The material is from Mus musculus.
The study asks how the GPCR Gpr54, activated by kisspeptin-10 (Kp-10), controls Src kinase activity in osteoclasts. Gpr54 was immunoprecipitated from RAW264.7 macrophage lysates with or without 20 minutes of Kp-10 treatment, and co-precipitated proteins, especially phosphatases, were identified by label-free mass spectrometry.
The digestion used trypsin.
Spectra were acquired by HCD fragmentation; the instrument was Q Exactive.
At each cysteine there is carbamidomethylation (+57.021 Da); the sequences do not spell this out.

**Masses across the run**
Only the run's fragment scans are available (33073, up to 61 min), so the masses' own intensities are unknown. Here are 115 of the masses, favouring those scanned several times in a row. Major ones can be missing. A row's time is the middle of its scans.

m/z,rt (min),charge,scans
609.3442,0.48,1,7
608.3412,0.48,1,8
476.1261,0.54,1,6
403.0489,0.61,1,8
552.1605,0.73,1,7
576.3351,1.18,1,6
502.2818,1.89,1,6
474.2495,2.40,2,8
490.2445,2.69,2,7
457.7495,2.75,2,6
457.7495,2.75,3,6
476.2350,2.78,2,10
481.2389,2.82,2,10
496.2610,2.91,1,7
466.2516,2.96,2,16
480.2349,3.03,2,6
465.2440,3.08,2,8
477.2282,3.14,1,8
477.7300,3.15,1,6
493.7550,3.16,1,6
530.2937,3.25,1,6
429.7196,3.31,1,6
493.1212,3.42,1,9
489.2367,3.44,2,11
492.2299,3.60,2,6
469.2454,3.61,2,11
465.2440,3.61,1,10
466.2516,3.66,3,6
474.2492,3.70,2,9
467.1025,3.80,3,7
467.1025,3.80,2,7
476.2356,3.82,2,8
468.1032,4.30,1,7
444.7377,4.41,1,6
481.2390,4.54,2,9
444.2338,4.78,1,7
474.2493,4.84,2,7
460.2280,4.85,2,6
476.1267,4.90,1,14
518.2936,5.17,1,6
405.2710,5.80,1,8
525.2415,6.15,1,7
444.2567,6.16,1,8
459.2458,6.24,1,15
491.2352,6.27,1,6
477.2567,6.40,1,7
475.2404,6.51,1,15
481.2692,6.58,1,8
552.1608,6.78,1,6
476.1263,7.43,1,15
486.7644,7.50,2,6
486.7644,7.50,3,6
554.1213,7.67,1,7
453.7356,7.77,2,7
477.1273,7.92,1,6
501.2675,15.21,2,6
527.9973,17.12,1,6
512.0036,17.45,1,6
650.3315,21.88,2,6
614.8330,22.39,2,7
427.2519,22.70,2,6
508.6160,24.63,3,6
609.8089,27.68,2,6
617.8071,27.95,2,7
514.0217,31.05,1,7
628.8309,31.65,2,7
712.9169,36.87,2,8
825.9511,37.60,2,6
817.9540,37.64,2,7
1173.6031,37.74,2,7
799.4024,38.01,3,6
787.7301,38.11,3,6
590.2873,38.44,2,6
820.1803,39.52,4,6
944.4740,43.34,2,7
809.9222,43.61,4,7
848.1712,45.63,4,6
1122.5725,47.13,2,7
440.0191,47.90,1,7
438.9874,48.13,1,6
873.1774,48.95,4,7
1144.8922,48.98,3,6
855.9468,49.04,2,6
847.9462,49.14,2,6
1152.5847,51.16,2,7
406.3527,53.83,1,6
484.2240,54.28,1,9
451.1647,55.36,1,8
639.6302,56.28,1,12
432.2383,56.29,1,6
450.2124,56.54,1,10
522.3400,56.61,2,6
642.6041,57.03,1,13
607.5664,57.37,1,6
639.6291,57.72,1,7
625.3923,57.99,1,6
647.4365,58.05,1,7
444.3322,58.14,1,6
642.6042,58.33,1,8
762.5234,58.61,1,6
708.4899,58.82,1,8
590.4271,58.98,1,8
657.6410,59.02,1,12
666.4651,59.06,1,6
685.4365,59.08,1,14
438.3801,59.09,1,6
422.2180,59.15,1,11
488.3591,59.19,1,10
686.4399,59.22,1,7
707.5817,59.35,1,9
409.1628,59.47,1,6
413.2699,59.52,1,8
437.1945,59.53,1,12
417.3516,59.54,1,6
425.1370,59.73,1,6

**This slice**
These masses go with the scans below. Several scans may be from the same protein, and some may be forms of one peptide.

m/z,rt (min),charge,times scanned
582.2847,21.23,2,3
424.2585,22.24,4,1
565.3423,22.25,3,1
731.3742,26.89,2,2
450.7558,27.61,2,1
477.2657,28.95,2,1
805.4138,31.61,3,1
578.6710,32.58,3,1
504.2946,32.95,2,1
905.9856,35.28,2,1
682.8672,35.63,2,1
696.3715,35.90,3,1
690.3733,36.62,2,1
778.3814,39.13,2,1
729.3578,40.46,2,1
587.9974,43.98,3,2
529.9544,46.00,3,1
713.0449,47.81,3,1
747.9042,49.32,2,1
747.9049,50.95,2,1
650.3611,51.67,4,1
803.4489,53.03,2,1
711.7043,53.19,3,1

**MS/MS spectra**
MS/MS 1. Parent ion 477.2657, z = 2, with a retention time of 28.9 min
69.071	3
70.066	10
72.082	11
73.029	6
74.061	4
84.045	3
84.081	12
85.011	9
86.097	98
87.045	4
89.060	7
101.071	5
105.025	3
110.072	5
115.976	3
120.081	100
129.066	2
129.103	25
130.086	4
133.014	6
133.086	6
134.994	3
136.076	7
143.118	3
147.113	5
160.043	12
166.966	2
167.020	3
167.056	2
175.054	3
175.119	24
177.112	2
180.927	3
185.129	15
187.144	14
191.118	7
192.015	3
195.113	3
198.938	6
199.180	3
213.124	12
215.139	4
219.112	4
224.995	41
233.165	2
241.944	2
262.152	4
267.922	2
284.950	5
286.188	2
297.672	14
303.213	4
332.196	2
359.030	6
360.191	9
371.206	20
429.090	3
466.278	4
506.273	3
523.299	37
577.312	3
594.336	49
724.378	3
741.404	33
Assignment: (fo)-AIFAGYKR
Match probability: 85%
Could also be: none of these, 15%
Ion assignments: immonium F 120.081, immonium L/I 86.097, y5 594.336, y4 523.299, y6 741.404, y1 175.119, y6++ 371.206, a2 185.129, y5++ 297.672, b2 213.124, immonium K-NH3 84.081, b3 360.191, immonium Y 136.076, int FA-CO 191.118, int AG-CO 101.071, y3 466.278, y4++ 262.152, int FA 219.112, y2 303.213, y5-NH3 577.312, y6-NH3 724.378, b2-H2O 195.113, y4-NH3 506.273, y2-NH3 286.188, int AG 129.066, a3 332.196

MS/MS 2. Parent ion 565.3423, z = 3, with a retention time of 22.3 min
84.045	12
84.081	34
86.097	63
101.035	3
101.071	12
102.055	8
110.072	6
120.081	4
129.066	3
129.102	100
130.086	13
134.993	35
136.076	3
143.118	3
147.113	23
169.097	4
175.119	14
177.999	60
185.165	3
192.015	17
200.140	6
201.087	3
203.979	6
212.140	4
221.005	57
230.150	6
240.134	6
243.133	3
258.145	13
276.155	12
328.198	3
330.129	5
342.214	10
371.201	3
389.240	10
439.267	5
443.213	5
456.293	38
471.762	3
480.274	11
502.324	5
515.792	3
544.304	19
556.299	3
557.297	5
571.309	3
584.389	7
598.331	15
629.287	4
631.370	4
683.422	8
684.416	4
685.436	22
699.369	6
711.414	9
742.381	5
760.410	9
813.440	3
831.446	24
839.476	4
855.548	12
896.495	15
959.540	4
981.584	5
Assignment: VLRDNIQGITKPAIR
Match probability: 99%
Ion assignments: immonium L/I 86.097, y4 456.293, immonium K-NH3 84.081, y6 685.436, b5 598.331, b8 896.495, y1 175.119, immonium Q-NH3 84.045, y8 855.548, immonium Q 101.071, y3-NH3 342.214, b6 711.414, a6 683.422, y5 584.389, y4-NH3 439.267, b7 839.476, a2 185.165

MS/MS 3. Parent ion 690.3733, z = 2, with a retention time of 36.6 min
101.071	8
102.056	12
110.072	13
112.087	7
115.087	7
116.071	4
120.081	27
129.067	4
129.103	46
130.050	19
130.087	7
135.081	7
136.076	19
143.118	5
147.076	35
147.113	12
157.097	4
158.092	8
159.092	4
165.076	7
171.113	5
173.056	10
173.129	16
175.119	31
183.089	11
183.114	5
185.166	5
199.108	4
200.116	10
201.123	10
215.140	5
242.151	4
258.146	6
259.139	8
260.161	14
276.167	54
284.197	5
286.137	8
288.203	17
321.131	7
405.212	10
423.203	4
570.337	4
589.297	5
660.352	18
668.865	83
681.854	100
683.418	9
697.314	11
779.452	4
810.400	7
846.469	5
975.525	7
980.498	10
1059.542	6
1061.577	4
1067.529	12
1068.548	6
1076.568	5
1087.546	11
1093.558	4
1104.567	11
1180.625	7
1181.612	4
Assignment: (carb)-RISGLIYEETR
Match probability: 90%
Ion assignments: prec-NH3++ 681.854, y2 276.167, y1 175.119, immonium Y 136.076, immonium E 102.056, y9 1067.529, b9 1104.567, y5 697.314, b9-NH3 1087.546, b1 200.116, y3 405.212, y8 980.498, b6 683.418, y2-NH3 259.139, y1-NH3 158.092, y10 1180.625, y6 810.400, immonium R-NH3 112.087, b8 975.525, int ISG 258.146, int GLI 284.197, a9 1076.568, b5 570.337

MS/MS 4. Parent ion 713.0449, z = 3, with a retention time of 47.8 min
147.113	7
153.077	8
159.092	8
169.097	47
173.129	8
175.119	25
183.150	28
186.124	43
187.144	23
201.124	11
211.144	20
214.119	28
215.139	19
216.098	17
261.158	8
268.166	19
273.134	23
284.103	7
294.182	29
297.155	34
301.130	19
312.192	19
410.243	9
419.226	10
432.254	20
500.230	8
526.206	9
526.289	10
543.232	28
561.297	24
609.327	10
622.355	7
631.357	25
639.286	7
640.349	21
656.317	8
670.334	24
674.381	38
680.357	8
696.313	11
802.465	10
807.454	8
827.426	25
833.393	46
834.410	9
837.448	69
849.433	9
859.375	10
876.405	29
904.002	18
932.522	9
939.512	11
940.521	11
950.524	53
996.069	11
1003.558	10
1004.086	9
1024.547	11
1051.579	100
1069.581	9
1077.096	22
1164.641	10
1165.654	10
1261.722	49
Assignment: (carb)-HSQFIGYPITLYLEKER
Match probability: 60%
Could also be: none of these, 40%
Ion assignments: y8 1051.579, y6 837.448, y7 950.524, y10 1261.722, y5 674.381, int PIT-H2O 294.182, b7 876.405, int PI-CO 183.150, b4 543.232, y1 175.119, y10++ 631.357, y4 561.297, int IT-CO 187.144, int PI 211.144, y3 432.254, int PIT 312.192, int IT 215.139, int SQ 216.098, b6-NH3 696.313, y9 iso1 1165.654, y8++ 526.289, y6++ 419.226, b7-NH3 859.375, y9 1164.641, b4-NH3 526.206, y7-H2O 932.522, a1 153.077, b5 656.317, int FI 261.158, b5-NH3 639.286, y10-H2O++ 622.355

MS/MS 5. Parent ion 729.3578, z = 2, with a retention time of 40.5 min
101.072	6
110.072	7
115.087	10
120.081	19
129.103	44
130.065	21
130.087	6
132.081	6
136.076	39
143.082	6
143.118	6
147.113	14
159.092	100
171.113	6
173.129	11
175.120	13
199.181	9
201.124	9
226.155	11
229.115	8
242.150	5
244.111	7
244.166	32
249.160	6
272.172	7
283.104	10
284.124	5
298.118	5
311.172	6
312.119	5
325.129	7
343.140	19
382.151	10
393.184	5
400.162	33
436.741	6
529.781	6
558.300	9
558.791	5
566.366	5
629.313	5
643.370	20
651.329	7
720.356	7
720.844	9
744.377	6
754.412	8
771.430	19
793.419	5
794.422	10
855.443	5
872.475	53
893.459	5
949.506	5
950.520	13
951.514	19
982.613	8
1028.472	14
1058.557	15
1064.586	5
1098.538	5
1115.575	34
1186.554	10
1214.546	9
Assignment: (fo)-QWGWTQGRWPK
Match probability: 90%
Ion assignments: immonium W 159.092, y7 872.475, y1-H2O 129.103, y9 1115.575, b3 400.162, y2 244.166, y5 643.370, b2 343.140, y6 771.430, y8 1058.557, y1 147.113, b8 1028.472, y2-H2O 226.155, b3-H2O 382.151, a9 1186.554, b9 1214.546, prec-NH3++ 720.844, prec-H2O++ 720.356, y10++ 651.329, b2-H2O 325.129, y7++ 436.741, y8++ 529.781, immonium Q 101.072, y1-NH3 130.087, y7-NH3 855.443

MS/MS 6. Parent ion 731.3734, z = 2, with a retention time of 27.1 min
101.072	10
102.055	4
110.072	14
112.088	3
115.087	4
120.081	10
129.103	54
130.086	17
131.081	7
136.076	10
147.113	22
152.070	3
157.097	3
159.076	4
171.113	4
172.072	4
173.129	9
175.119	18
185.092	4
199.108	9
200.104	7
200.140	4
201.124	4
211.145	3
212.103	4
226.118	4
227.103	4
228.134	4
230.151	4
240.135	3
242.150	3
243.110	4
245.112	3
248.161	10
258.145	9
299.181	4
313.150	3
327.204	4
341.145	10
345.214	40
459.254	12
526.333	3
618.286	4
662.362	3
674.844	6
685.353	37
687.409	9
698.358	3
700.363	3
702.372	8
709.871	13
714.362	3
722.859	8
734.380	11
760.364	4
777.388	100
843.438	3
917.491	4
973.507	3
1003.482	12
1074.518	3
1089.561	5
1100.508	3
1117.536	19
Assignment: (carb)-VRYSLDPENPTK
Match probability: 80%
Could also be: none of these, 20%
Ion assignments: b6 777.388, y1-H2O 129.103, y3 345.214, y6 685.353, y1 147.113, b9 1117.536, y1-NH3 130.086, b8 1003.482, y4 459.254, immonium Y 136.076, int PEN 341.145, y2 248.161, int PT 199.108, int SL-CO 173.129, prec-NH3++ 722.859, int PT-CO 171.113, int SL 201.124, a1 115.087, y3-H2O 327.204, int PE 227.103, int NP 212.103, y2-H2O 230.151, immonium E 102.055, b6-NH3 760.364, b2 299.181, b5 662.362, int NPT 313.150, immonium R-NH3 112.088, b9-NH3 1100.508

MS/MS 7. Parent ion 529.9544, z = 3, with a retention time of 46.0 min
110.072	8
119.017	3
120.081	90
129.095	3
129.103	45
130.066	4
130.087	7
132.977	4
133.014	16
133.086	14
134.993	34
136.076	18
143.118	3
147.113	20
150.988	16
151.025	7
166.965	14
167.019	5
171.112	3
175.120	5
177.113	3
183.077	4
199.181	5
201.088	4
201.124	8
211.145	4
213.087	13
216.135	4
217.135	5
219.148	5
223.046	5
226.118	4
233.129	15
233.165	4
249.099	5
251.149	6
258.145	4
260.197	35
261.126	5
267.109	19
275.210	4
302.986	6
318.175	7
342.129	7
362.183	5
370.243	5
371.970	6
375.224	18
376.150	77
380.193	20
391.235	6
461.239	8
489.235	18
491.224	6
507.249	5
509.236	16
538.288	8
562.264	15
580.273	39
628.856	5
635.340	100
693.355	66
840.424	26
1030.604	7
Assignment: EHLEALFLPYDLK
Match probability: 99%
Ion assignments: y5 635.340, immonium F 120.081, int PYD 376.150, b6 693.355, y1-H2O 129.103, b5 580.273, y2 260.197, b7 840.424, y1 147.113, b3 380.193, b2 267.109, y3 375.224, immonium Y 136.076, int LPYD 489.235, b4 509.236, int PY-CO 233.129, b5-H2O 562.264, y4 538.288, int EALF 461.239, immonium H 110.072, y1-NH3 130.087, y5++ 318.175, b4-H2O 491.224, int HL 251.149, b3-H2O 362.183, int PY 261.126, b2-H2O 249.099, int LP 211.145, int EA-H2O 183.077, int EA 201.088

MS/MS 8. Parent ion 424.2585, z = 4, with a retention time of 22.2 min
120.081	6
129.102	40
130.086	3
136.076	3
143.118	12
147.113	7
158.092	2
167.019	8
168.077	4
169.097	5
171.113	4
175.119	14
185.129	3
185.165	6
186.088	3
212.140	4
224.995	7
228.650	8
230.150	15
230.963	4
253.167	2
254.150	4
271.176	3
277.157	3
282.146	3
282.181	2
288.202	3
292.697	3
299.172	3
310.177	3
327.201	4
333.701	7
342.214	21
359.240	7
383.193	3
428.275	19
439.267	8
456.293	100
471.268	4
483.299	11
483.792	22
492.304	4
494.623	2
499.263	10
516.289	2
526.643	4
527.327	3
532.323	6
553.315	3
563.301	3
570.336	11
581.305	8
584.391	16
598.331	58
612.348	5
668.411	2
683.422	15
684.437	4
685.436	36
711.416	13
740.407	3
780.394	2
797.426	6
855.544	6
Same neutral mass as scan 2, in a different charge state and at about the same time. The peaks in common include that scan's b5, b6, y1, y4, y5, y6 and y8.
Assignment: VLRDNIQGITKPAIR
Match probability: 99%
Ion assignments: y4 456.293, b5 598.331, y6 685.436, y9-NH3++ 483.792, y3-NH3 342.214, y8++ 428.275, y5 584.391, a6 683.422, int TK 230.150, y1 175.119, b6 711.416, int GI-CO 143.118, a5 570.336, y9-H2O++ 483.299, int LRDN 499.263, y4++ 228.650, b5-NH3 581.305, y4-NH3 439.267, y3 359.240, y8 855.544, y14+++ 532.323, a2 185.165, int PA 169.097, int TKP 327.201, int GI 171.113, int TK-H2O 212.140, y9++ 492.304, y2 288.202, y2-NH3 271.176, y5++ 292.697, int QG 186.088, int IQG 299.172, int AI 185.129, y13+++ 494.623, y6-NH3 668.411, y1-NH3 158.092, int PAI 282.181

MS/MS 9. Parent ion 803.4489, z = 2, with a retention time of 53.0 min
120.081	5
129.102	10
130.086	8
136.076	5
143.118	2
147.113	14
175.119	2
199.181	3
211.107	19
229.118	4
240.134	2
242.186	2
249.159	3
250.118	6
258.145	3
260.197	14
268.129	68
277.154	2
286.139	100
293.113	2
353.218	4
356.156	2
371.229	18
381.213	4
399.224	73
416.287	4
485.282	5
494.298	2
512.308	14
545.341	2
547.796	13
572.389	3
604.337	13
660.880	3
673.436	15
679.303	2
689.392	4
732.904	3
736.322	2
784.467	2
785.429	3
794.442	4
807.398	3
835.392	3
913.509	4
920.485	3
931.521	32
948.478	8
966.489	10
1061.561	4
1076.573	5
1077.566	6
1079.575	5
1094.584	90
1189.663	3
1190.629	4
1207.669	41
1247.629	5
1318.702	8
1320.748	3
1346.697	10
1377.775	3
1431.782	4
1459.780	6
Assignment: (fo)-ISGLIYEETRGVLK
Match probability: 90%
Ion assignments: b3 286.139, y9 1094.584, b4 399.224, b3-H2O 268.129, y10 1207.669, y8 931.521, b2-H2O 211.107, a4 371.229, y6 673.436, b5 512.308, y1 147.113, y2 260.197, y10++ 604.337, y9++ 547.796, y1-H2O 129.102, b12 1346.697, a12 1318.702, y1-NH3 130.086, b13 1459.780, y9-NH3 1077.566, y9-H2O 1076.573, immonium Y 136.076, b11 1247.629, y12++ 689.392, y4 416.287, y8-H2O 913.509, b4-H2O 381.213, a13 1431.782, prec-H2O++ 794.442, b2 229.118, y5 572.389, y11++ 660.880, y11 1320.748, int IY-CO 249.159, a3 258.145, y13++ 732.904, y10-H2O 1189.663, y12 1377.775, y2-H2O 242.186, int YE 293.113, y7-H2O 784.467, b5-H2O 494.298, int IY 277.154

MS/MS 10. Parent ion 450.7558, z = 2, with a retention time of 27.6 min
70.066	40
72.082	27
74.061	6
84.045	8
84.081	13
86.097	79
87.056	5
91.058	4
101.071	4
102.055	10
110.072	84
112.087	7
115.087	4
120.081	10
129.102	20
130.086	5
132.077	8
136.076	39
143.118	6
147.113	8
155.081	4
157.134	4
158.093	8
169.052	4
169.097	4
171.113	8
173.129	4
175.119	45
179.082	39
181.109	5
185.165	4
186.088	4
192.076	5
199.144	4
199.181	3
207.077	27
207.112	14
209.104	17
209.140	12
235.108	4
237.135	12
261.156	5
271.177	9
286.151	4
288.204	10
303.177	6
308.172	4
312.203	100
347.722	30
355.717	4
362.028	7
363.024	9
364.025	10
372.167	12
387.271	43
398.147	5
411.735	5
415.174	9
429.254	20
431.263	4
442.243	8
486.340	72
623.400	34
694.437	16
Assignment: (carb)-YAHVVLR
Match probability: 90%
Ion assignments: y5++ 312.203, immonium H 110.072, immonium L/I 86.097, y4 486.340, y1 175.119, y3 387.271, a1 179.082, immonium Y 136.076, y5 623.400, y6++ 347.722, immonium V 72.082, b1 207.077, int AH 209.104, y6 694.437, int HV 237.135, int HV-CO 209.140, y2 288.204, y2-NH3 271.177, b3 415.174, prec-NH3++ 442.243, y1-NH3 158.093, immonium R-NH3 112.087, int AH-CO 181.109, int AHV 308.172, int VV 199.144

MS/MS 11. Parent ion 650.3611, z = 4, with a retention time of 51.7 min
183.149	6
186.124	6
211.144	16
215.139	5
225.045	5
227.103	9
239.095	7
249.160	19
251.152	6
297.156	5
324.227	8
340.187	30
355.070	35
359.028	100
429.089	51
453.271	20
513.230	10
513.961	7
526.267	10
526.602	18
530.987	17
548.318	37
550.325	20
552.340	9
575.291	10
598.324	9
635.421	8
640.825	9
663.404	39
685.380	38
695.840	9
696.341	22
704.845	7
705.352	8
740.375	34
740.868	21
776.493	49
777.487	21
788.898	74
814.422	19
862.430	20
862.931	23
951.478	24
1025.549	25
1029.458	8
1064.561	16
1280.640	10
Assignment: PLLPELLVFPAQTDLHEHPLYR
Match probability: 99%
Ion assignments: y13++ 788.898, b7 776.493, b6 663.404, y5 685.380, y4 548.318, y12++ 740.375, int LPE 340.187, y7 951.478, y14++ iso1 862.931, y11-NH3++ 696.341, int LLPE 453.271, b5 550.325, y14++ 862.430, y6 814.422, y13+++ iso1 526.602, b2 211.144, y8 1064.561, y10 1280.640, y14+++ 575.291, y13+++ 526.267, int PAQTD 513.230, int PELLV 552.340, int PE 227.103, y10++ 640.825, y11-H2O++ 695.840, b3 324.227, y11++ iso1 705.352, y11++ 704.845, int LH 251.152, a2 183.149, int PAQ 297.156

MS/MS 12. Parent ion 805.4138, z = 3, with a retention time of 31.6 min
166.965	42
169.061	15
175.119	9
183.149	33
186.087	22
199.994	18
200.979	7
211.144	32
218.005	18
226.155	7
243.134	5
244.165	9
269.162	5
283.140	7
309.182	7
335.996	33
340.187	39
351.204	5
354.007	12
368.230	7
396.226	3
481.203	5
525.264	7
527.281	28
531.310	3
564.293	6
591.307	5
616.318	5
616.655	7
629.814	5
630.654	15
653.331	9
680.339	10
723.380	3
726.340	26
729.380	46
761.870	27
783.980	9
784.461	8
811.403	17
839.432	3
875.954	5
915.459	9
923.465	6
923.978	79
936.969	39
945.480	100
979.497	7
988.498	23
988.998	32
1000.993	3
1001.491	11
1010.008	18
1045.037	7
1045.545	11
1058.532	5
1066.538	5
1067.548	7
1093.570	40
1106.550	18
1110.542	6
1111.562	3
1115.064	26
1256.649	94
Assignment: GQPLEPK(carb)VYTMGPPREELSSR
Match probability: 85%
Could also be: none of these, 15%
Ion assignments: y16++ 945.480, int PLE 340.187, y16-NH3++ 936.969, y13++ 761.870, y19++ 1115.064, b2 186.087, y19-NH3++ 1106.550, y17++ 1010.008, y14++ 811.403, b2-NH3 169.061, y17-NH3++ 1001.491, y12++ 680.339, y1 175.119, b3 283.140, a4 368.230, b5 525.264, y10++ 564.293, y11++ 629.814, y18++ 1066.538, y5 591.307, b4 396.226, b15-NH3++ 839.432, y17-H2O++ 1000.993

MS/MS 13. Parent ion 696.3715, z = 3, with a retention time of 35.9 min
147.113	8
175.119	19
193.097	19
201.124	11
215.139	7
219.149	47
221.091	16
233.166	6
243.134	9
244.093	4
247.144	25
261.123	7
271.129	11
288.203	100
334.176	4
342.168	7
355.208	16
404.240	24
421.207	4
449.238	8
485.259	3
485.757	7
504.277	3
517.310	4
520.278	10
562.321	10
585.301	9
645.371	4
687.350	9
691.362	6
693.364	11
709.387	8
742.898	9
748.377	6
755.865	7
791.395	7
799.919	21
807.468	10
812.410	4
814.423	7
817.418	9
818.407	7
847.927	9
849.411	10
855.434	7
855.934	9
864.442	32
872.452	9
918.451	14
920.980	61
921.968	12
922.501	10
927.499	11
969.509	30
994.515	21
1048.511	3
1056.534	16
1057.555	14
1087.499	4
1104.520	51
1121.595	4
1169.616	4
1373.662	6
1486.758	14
Assignment: VFLENVIRD(-h2o)AVTYTEHAK
Match probability: 80%
Could also be: none of these, 20%
Ion assignments: y16++ 920.980, a2 219.149, y15++ 864.442, b2 247.144, y14++ 799.919, y17++ 994.515, y3 355.208, y2-NH3 201.124, y12++ 693.364, y7 849.411, y15-NH3++ 855.934, y5 585.301, y13++ 742.898, y1 147.113, y15-H2O++ 855.434

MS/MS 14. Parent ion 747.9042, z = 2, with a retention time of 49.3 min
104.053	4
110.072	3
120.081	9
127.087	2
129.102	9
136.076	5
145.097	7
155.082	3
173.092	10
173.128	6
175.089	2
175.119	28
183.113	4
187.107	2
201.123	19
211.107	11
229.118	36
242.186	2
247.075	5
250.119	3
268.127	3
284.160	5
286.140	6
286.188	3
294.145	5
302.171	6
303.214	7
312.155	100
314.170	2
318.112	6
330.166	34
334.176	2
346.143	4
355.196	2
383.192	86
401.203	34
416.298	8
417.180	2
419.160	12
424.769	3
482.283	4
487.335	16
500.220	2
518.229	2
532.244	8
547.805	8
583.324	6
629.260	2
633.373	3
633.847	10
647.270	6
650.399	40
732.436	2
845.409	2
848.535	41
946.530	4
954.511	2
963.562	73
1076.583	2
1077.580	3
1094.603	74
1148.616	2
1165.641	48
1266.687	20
Assignment: (fo)-TVTAMDVVYALKR
Match probability: 90%
Ion assignments: b3-H2O 312.155, b4-H2O 383.192, y9 1094.603, y8 963.562, y10 1165.641, y7 848.535, y5 650.399, b2 229.118, b3 330.166, b4 401.203, y1 175.119, y11 1266.687, a2 201.123, y4 487.335, int TAMD 419.160, b2-H2O 211.107, int TA 173.092, y11++ 633.847, y3 416.298, b5 532.244, y9++ 547.805, int TA-CO 145.097, y2 303.214, b6 647.270, a3 302.171, int AMD 318.112, y10++ 583.324, immonium Y 136.076, int MD 247.075, y8++ 482.283, int MDV 346.143, y8-NH3 946.530, immonium M 104.053, y7++ 424.769, y5-NH3 633.373, int TA-H2O 155.082, y9-NH3 1077.580, y2-NH3 286.188, y6-NH3 732.436, int VYA 334.176, int LK 242.186, y10-NH3 1148.616, b8 845.409, b6-H2O 629.260, y9-H2O 1076.583, int AMDV 417.180, int DVV 314.170

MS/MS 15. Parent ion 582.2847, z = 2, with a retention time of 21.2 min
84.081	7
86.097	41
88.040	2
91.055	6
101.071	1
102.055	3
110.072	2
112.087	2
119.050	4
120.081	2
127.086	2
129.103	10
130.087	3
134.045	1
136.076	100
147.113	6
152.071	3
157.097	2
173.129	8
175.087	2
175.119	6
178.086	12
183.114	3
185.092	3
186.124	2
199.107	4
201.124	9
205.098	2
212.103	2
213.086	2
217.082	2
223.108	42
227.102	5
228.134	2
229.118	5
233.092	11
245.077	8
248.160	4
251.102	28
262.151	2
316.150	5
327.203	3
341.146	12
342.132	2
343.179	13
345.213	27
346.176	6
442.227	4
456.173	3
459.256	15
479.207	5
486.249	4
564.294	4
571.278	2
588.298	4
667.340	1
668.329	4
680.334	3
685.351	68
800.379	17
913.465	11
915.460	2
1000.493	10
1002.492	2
Assignment: YSLDPENPTK
Match probability: 99%
Ion assignments: immonium Y 136.076, y6 685.351, a2 223.108, immonium L/I 86.097, b2 251.102, y3 345.213, y7 800.379, y4 459.256, y6++ 343.179, int PEN 341.146, y8 913.465, b2-H2O 233.092, y9 1000.493, y1-H2O 129.103, int SL 201.124, int SL-CO 173.129, immonium K-NH3 84.081, y1 147.113, b3-H2O 346.176, int SLD 316.150, int LD 229.118, int PE 227.102, y4-NH3 442.227, int PT 199.107, y6-NH3 668.329, y5 588.298, y2 248.160, y1-NH3 130.087, y3-H2O 327.203, immonium E 102.055, int SL-H2O 183.114, int DPEN 456.173, int DP-CO 185.092, int DPE 342.132, immonium D 88.040, int NP 212.103, int DP 213.086, y6-H2O 667.340

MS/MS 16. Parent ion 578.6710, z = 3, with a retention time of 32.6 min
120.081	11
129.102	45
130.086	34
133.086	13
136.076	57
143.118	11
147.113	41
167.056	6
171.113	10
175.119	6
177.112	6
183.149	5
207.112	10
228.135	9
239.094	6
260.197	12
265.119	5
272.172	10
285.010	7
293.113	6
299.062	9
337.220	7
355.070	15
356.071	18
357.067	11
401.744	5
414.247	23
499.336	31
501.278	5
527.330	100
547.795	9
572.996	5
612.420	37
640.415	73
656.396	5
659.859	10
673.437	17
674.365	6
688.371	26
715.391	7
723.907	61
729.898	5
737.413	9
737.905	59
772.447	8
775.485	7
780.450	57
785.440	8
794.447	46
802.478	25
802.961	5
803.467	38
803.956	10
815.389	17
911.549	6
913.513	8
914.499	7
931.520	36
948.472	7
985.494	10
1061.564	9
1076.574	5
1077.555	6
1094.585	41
Relative to scan 9, the neutral mass is about 128.11 Da heavier. The peaks in common include scan 9's y1, y2, y6, y8, y9 and y9++. Moved by the same mass: that scan's b3 to 414.247 (b4 here), b4 to 527.330 (b5 here), b5 to 640.415 (b6 here).
Assignment: RISGLIYEETRGVLK
Match probability: 99%
Ion assignments: b5 527.330, b6 640.415, y13-H2O++ 723.907, b13++ 737.905, y14-H2O++ 780.450, immonium Y 136.076, b14++ 794.447, y1-H2O 129.102, y9 1094.585, y1 147.113, a6 612.420, y8 931.520, y1-NH3 130.086, a5 499.336, b12++ 688.371, y7 802.478, b4 414.247, y6 673.437, y2 260.197, int GL-CO 143.118, b11++ 659.859, int GL 171.113, b9 1061.564, y9++ 547.795, y8-H2O 913.513, y6++ 337.220, int YE 293.113, y9-NH3 1077.555, y7++ 401.744, prec-NH3+++ 572.996, y9-H2O 1076.574, int YE-CO 265.119

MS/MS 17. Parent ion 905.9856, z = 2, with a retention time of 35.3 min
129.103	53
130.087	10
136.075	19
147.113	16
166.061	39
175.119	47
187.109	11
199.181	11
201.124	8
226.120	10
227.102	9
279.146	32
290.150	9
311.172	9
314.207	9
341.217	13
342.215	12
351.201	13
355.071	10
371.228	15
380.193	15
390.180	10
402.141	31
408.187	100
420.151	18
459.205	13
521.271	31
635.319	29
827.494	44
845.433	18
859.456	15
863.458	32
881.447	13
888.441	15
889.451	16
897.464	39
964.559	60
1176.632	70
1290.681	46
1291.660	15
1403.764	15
Assignment: (fo)-HLEINPDHPIVETLR
Match probability: 90%
Ion assignments: b3 408.187, y10 1176.632, y8 964.559, y1 175.119, y11 1290.681, y7 827.494, prec-NH3++ 897.464, b1 166.061, b2 279.146, b4 521.271, b5 635.319, a3 380.193, y12 1403.764, b3-H2O 390.180

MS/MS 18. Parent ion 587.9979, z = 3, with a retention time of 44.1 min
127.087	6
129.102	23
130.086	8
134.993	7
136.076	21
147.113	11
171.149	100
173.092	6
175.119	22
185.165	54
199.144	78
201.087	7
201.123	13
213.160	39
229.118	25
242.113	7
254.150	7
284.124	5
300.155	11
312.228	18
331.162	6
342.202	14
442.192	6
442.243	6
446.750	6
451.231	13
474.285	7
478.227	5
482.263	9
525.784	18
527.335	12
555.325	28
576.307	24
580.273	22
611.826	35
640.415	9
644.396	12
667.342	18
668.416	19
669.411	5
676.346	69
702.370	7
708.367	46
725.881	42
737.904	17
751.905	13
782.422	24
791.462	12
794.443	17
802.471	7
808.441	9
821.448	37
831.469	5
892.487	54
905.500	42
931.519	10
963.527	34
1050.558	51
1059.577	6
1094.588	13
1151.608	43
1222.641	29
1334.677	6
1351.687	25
Assignment: (fo)-RISGLIYEETRGVLK
Match probability: 20%
Could also be: RIS(fo)GLIYEETRGVLK, 5%; none of these, 75%
Too few site-determining ions to place the modification firmly.
Ion assignments for the first candidate: b5 555.325, y1-H2O 129.102, immonium Y 136.076, b6 668.416, b13++ 751.905, y9 1094.588, y1 147.113, y8 931.519, b14++ 808.441, a6 640.415, y1-NH3 130.086, b12++ 702.370, y7 802.471, b4 442.243, b7 831.469

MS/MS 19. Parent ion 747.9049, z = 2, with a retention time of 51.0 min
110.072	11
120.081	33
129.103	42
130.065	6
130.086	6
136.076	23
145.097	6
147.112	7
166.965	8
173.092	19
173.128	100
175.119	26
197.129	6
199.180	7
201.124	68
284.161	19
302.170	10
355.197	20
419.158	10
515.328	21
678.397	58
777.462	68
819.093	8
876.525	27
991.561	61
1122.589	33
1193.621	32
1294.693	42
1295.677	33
Assignment: TVTAMDVVYALK(fo)R
Match probability: 90%
Ion assignments: a2 173.128, b2 201.124, y6 777.462, y8 991.561, y5 678.397, y11 1294.693, y9 1122.589, y10 1193.621, y7 876.525, y1 175.119, immonium Y 136.076, y4 515.328, b4-H2O 355.197, int TA 173.092, b3-H2O 284.161, b3 302.170, int TAMD 419.158, int TA-CO 145.097

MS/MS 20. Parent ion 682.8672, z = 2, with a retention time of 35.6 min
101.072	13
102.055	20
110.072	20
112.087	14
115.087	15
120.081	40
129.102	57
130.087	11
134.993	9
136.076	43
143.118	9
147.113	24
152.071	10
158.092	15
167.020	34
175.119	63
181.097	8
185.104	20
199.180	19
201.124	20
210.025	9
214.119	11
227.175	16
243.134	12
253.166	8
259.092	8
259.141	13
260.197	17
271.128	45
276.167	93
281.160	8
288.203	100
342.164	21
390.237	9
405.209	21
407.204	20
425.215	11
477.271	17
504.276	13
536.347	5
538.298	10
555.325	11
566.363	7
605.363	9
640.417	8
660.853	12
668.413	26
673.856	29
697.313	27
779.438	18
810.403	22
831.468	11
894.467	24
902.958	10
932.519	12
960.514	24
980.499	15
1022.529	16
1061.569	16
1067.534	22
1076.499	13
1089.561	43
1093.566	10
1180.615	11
Compared with scan 3, the neutral mass is about 15.01 Da lighter. Recurring here: scan 3's y1, y2, y3, y5, y6, y8, y9 and y10. Moved by the same mass: that scan's b1 to 185.104, b5 to 555.325, b6 to 668.413, b8 to 960.514, b9 to 1089.561.
Assignment: (fo)-RISGLIYEETR
Match probability: 90%
Ion assignments: y2 276.167, y1 175.119, immonium Y 136.076, b9 1089.561, prec-H2O++ 673.856, y5 697.313, b6 668.413, b8 960.514, y9 1067.534, y6 810.403, y3 405.209, immonium E 102.055, b1 185.104, int IS 201.124, int LI-CO 199.180, int LI 227.175, a9 1061.569, y8 980.499, y1-NH3 158.092, immonium R-NH3 112.087, y2-NH3 259.141, a8 932.519, b7 831.468, b4-NH3 425.215, b5 555.325, y10 1180.615, b5-NH3 538.298, int LIY 390.237, b2-NH3 281.160, int EE 259.092, a6 640.417

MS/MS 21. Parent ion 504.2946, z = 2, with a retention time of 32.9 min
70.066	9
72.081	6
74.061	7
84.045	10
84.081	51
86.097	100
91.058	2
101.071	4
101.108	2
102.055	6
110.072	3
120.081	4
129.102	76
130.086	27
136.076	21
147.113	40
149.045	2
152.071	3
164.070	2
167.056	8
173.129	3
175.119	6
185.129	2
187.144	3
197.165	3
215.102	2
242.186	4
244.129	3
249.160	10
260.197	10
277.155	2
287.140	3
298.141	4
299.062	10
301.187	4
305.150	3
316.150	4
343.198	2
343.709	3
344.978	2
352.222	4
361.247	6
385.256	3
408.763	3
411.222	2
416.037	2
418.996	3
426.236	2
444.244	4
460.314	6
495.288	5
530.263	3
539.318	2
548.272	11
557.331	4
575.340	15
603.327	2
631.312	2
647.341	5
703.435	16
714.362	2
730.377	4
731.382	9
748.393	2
Assignment: (fo)-YLKDVTLK
Match probability: 90%
Ion assignments: immonium L/I 86.097, y1-H2O 129.102, immonium K-NH3 84.081, y1 147.113, y1-NH3 130.086, immonium Y 136.076, y6 703.435, y5 575.340, b4 548.272, y2 260.197, immonium T 74.061, immonium V 72.081, y4 460.314, y3 361.247, b5 647.341, prec-H2O++ 495.288, y2-H2O 242.186, y5-H2O 557.331, int DVT 316.150, y6++ 352.222, b6-H2O 730.377, int DVT-H2O 298.141, int KDVT 444.244, y6-NH3++ 343.709, b4-H2O 530.263, y7++ 408.763, b2-H2O 287.140, int KD 244.129, b2 305.150, a1 164.070, immonium K 101.108, int KDV 343.198, b6 748.393, a2 277.155, int DV 215.102

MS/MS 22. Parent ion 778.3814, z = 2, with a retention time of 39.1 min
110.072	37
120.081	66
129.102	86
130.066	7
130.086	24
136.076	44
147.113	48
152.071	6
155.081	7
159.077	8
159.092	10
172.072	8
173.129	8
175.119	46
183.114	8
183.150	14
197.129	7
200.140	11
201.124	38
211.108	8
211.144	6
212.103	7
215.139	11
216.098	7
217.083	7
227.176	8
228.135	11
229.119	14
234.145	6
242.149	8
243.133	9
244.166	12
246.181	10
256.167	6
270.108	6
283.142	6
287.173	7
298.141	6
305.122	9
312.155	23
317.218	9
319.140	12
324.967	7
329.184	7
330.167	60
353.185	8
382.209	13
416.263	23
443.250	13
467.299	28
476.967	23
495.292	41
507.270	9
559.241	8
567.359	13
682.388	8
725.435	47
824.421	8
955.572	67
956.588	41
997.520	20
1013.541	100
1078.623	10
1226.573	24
Assignment: (fo)-SLTNDWEDHLAVK
Match probability: 85%
Could also be: none of these, 15%
Ion assignments: y1-H2O 129.102, b3 330.167, y1 147.113, a2 201.124, immonium H 110.072, y10 1226.573, y1-NH3 130.086, b3-H2O 312.155, y8 997.520, b2 229.119, y5 567.359, immonium W 159.092, y2 246.181, y3 317.218, y6 682.388, b5 559.241, b2-H2O 211.108, int LTN 329.184

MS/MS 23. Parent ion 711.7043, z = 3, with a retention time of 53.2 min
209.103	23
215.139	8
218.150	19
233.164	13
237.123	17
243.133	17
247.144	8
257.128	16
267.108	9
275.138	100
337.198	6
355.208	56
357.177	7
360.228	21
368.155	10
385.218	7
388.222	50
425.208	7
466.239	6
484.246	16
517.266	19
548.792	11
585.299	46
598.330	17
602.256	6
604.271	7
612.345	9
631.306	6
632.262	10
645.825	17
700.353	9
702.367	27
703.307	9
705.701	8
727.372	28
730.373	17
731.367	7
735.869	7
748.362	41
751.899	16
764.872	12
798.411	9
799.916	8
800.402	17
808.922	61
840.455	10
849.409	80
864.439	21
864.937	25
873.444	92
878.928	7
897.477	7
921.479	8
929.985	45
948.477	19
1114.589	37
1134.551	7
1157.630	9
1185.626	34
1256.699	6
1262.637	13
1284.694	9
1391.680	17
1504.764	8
Assignment: (fo)-VFLENVIRDAVTYTEHAK
Match probability: 90%
Ion assignments: b2 275.138, y15++ 873.444, y7 849.409, y14++ 808.922, y3 355.208, b3 388.222, y5 585.299, y16++ 929.985, y6 748.362, b9 1114.589, b10 1185.626, y12++ 702.367, y15-NH3++ 864.937, int HA 209.103, a3 360.228, y15-H2O++ 864.439, b4 517.266, y8 948.477, y2 218.150, y14-NH3++ 800.402, b6 730.373, int LE 243.133, y11++ 645.825, b2-H2O 257.128, y4 484.246, y13++ 751.899, b9-H2O++ 548.792, int TEH 368.155, b11 1284.694, a10 1157.630, int EH 267.108, prec-H2O+++ 705.701, y16-NH3++ 921.479, a2 247.144, y14-H2O++ 799.916, int LE-CO 215.139, y7++ 425.208, int LEN 357.177, y10 1134.551, int IRD 385.218, b5 631.306, y4-H2O 466.239, a11 1256.699, y3-H2O 337.198

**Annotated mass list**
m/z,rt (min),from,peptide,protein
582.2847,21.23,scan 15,YSLDPENPTK,Rpl17
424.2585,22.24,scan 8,VLRDNIQGITKPAIR,H4c1
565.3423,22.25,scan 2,VLRDNIQGITKPAIR,H4c1
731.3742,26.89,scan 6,(carb)-VRYSLDPENPTK (uncertain),"Rpl17, if the peptide is right"
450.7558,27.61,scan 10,(carb)-YAHVVLR,Rps18
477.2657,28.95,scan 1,(fo)-AIFAGYKR,Rpl35a
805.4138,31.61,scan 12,GQPLEPK(carb)VYTMGPPREELSSR,-
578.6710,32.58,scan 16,RISGLIYEETRGVLK,H4c1
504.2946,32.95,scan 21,(fo)-YLKDVTLK,Rpl17
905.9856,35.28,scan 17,(fo)-HLEINPDHPIVETLR,Hsp90ab1
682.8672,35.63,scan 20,(fo)-RISGLIYEETR,H4c1
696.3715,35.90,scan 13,VFLENVIRD(-h2o)AVTYTEHAK (uncertain),"H4c1, if the peptide is right"
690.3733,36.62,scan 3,(carb)-RISGLIYEETR,H4c1
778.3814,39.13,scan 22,(fo)-SLTNDWEDHLAVK,Hsp90ab1
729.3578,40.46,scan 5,(fo)-QWGWTQGRWPK,Rpl17
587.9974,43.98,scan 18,(fo)-RISGLIYEETRGVLK (only a guess),"H4c1, if the peptide is right"
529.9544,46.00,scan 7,EHLEALFLPYDLK,Nat10
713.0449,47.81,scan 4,(carb)-HSQFIGYPITLYLEKER (uncertain),"Hsp90ab1, if the peptide is right"
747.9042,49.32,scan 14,(fo)-TVTAMDVVYALKR,H4c1
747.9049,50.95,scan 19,TVTAMDVVYALK(fo)R,H4c1
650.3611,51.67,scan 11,PLLPELLVFPAQTDLHEHPLYR,Nsun5
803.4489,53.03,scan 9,(fo)-ISGLIYEETRGVLK,H4c1
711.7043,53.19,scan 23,(fo)-VFLENVIRDAVTYTEHAK,H4c1

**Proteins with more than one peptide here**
- Scans 2, 3, 8, 9, 14, 16, 19, 20 and 23: 6 peptides of Histone H4 (H4c1, P62806). These scans cover residues 22-36, 46-78 and 81-93 of its 103 residues. Scans 13 and 18 may belong here too.
- Scans 5, 15 and 21: 3 peptides of Large ribosomal subunit protein uL22 (Rpl17, Q9CPR4). These scans cover residues 4-13, 47-54 and 75-85 of its 184 residues. Scan 6 may belong here too.
- Scans 17 and 22: 2 peptides of Heat shock protein HSP 90-beta (Hsp90ab1, P11499). These scans cover residues 307-319 and 625-639 of its 724 residues. Scan 4 may belong here too.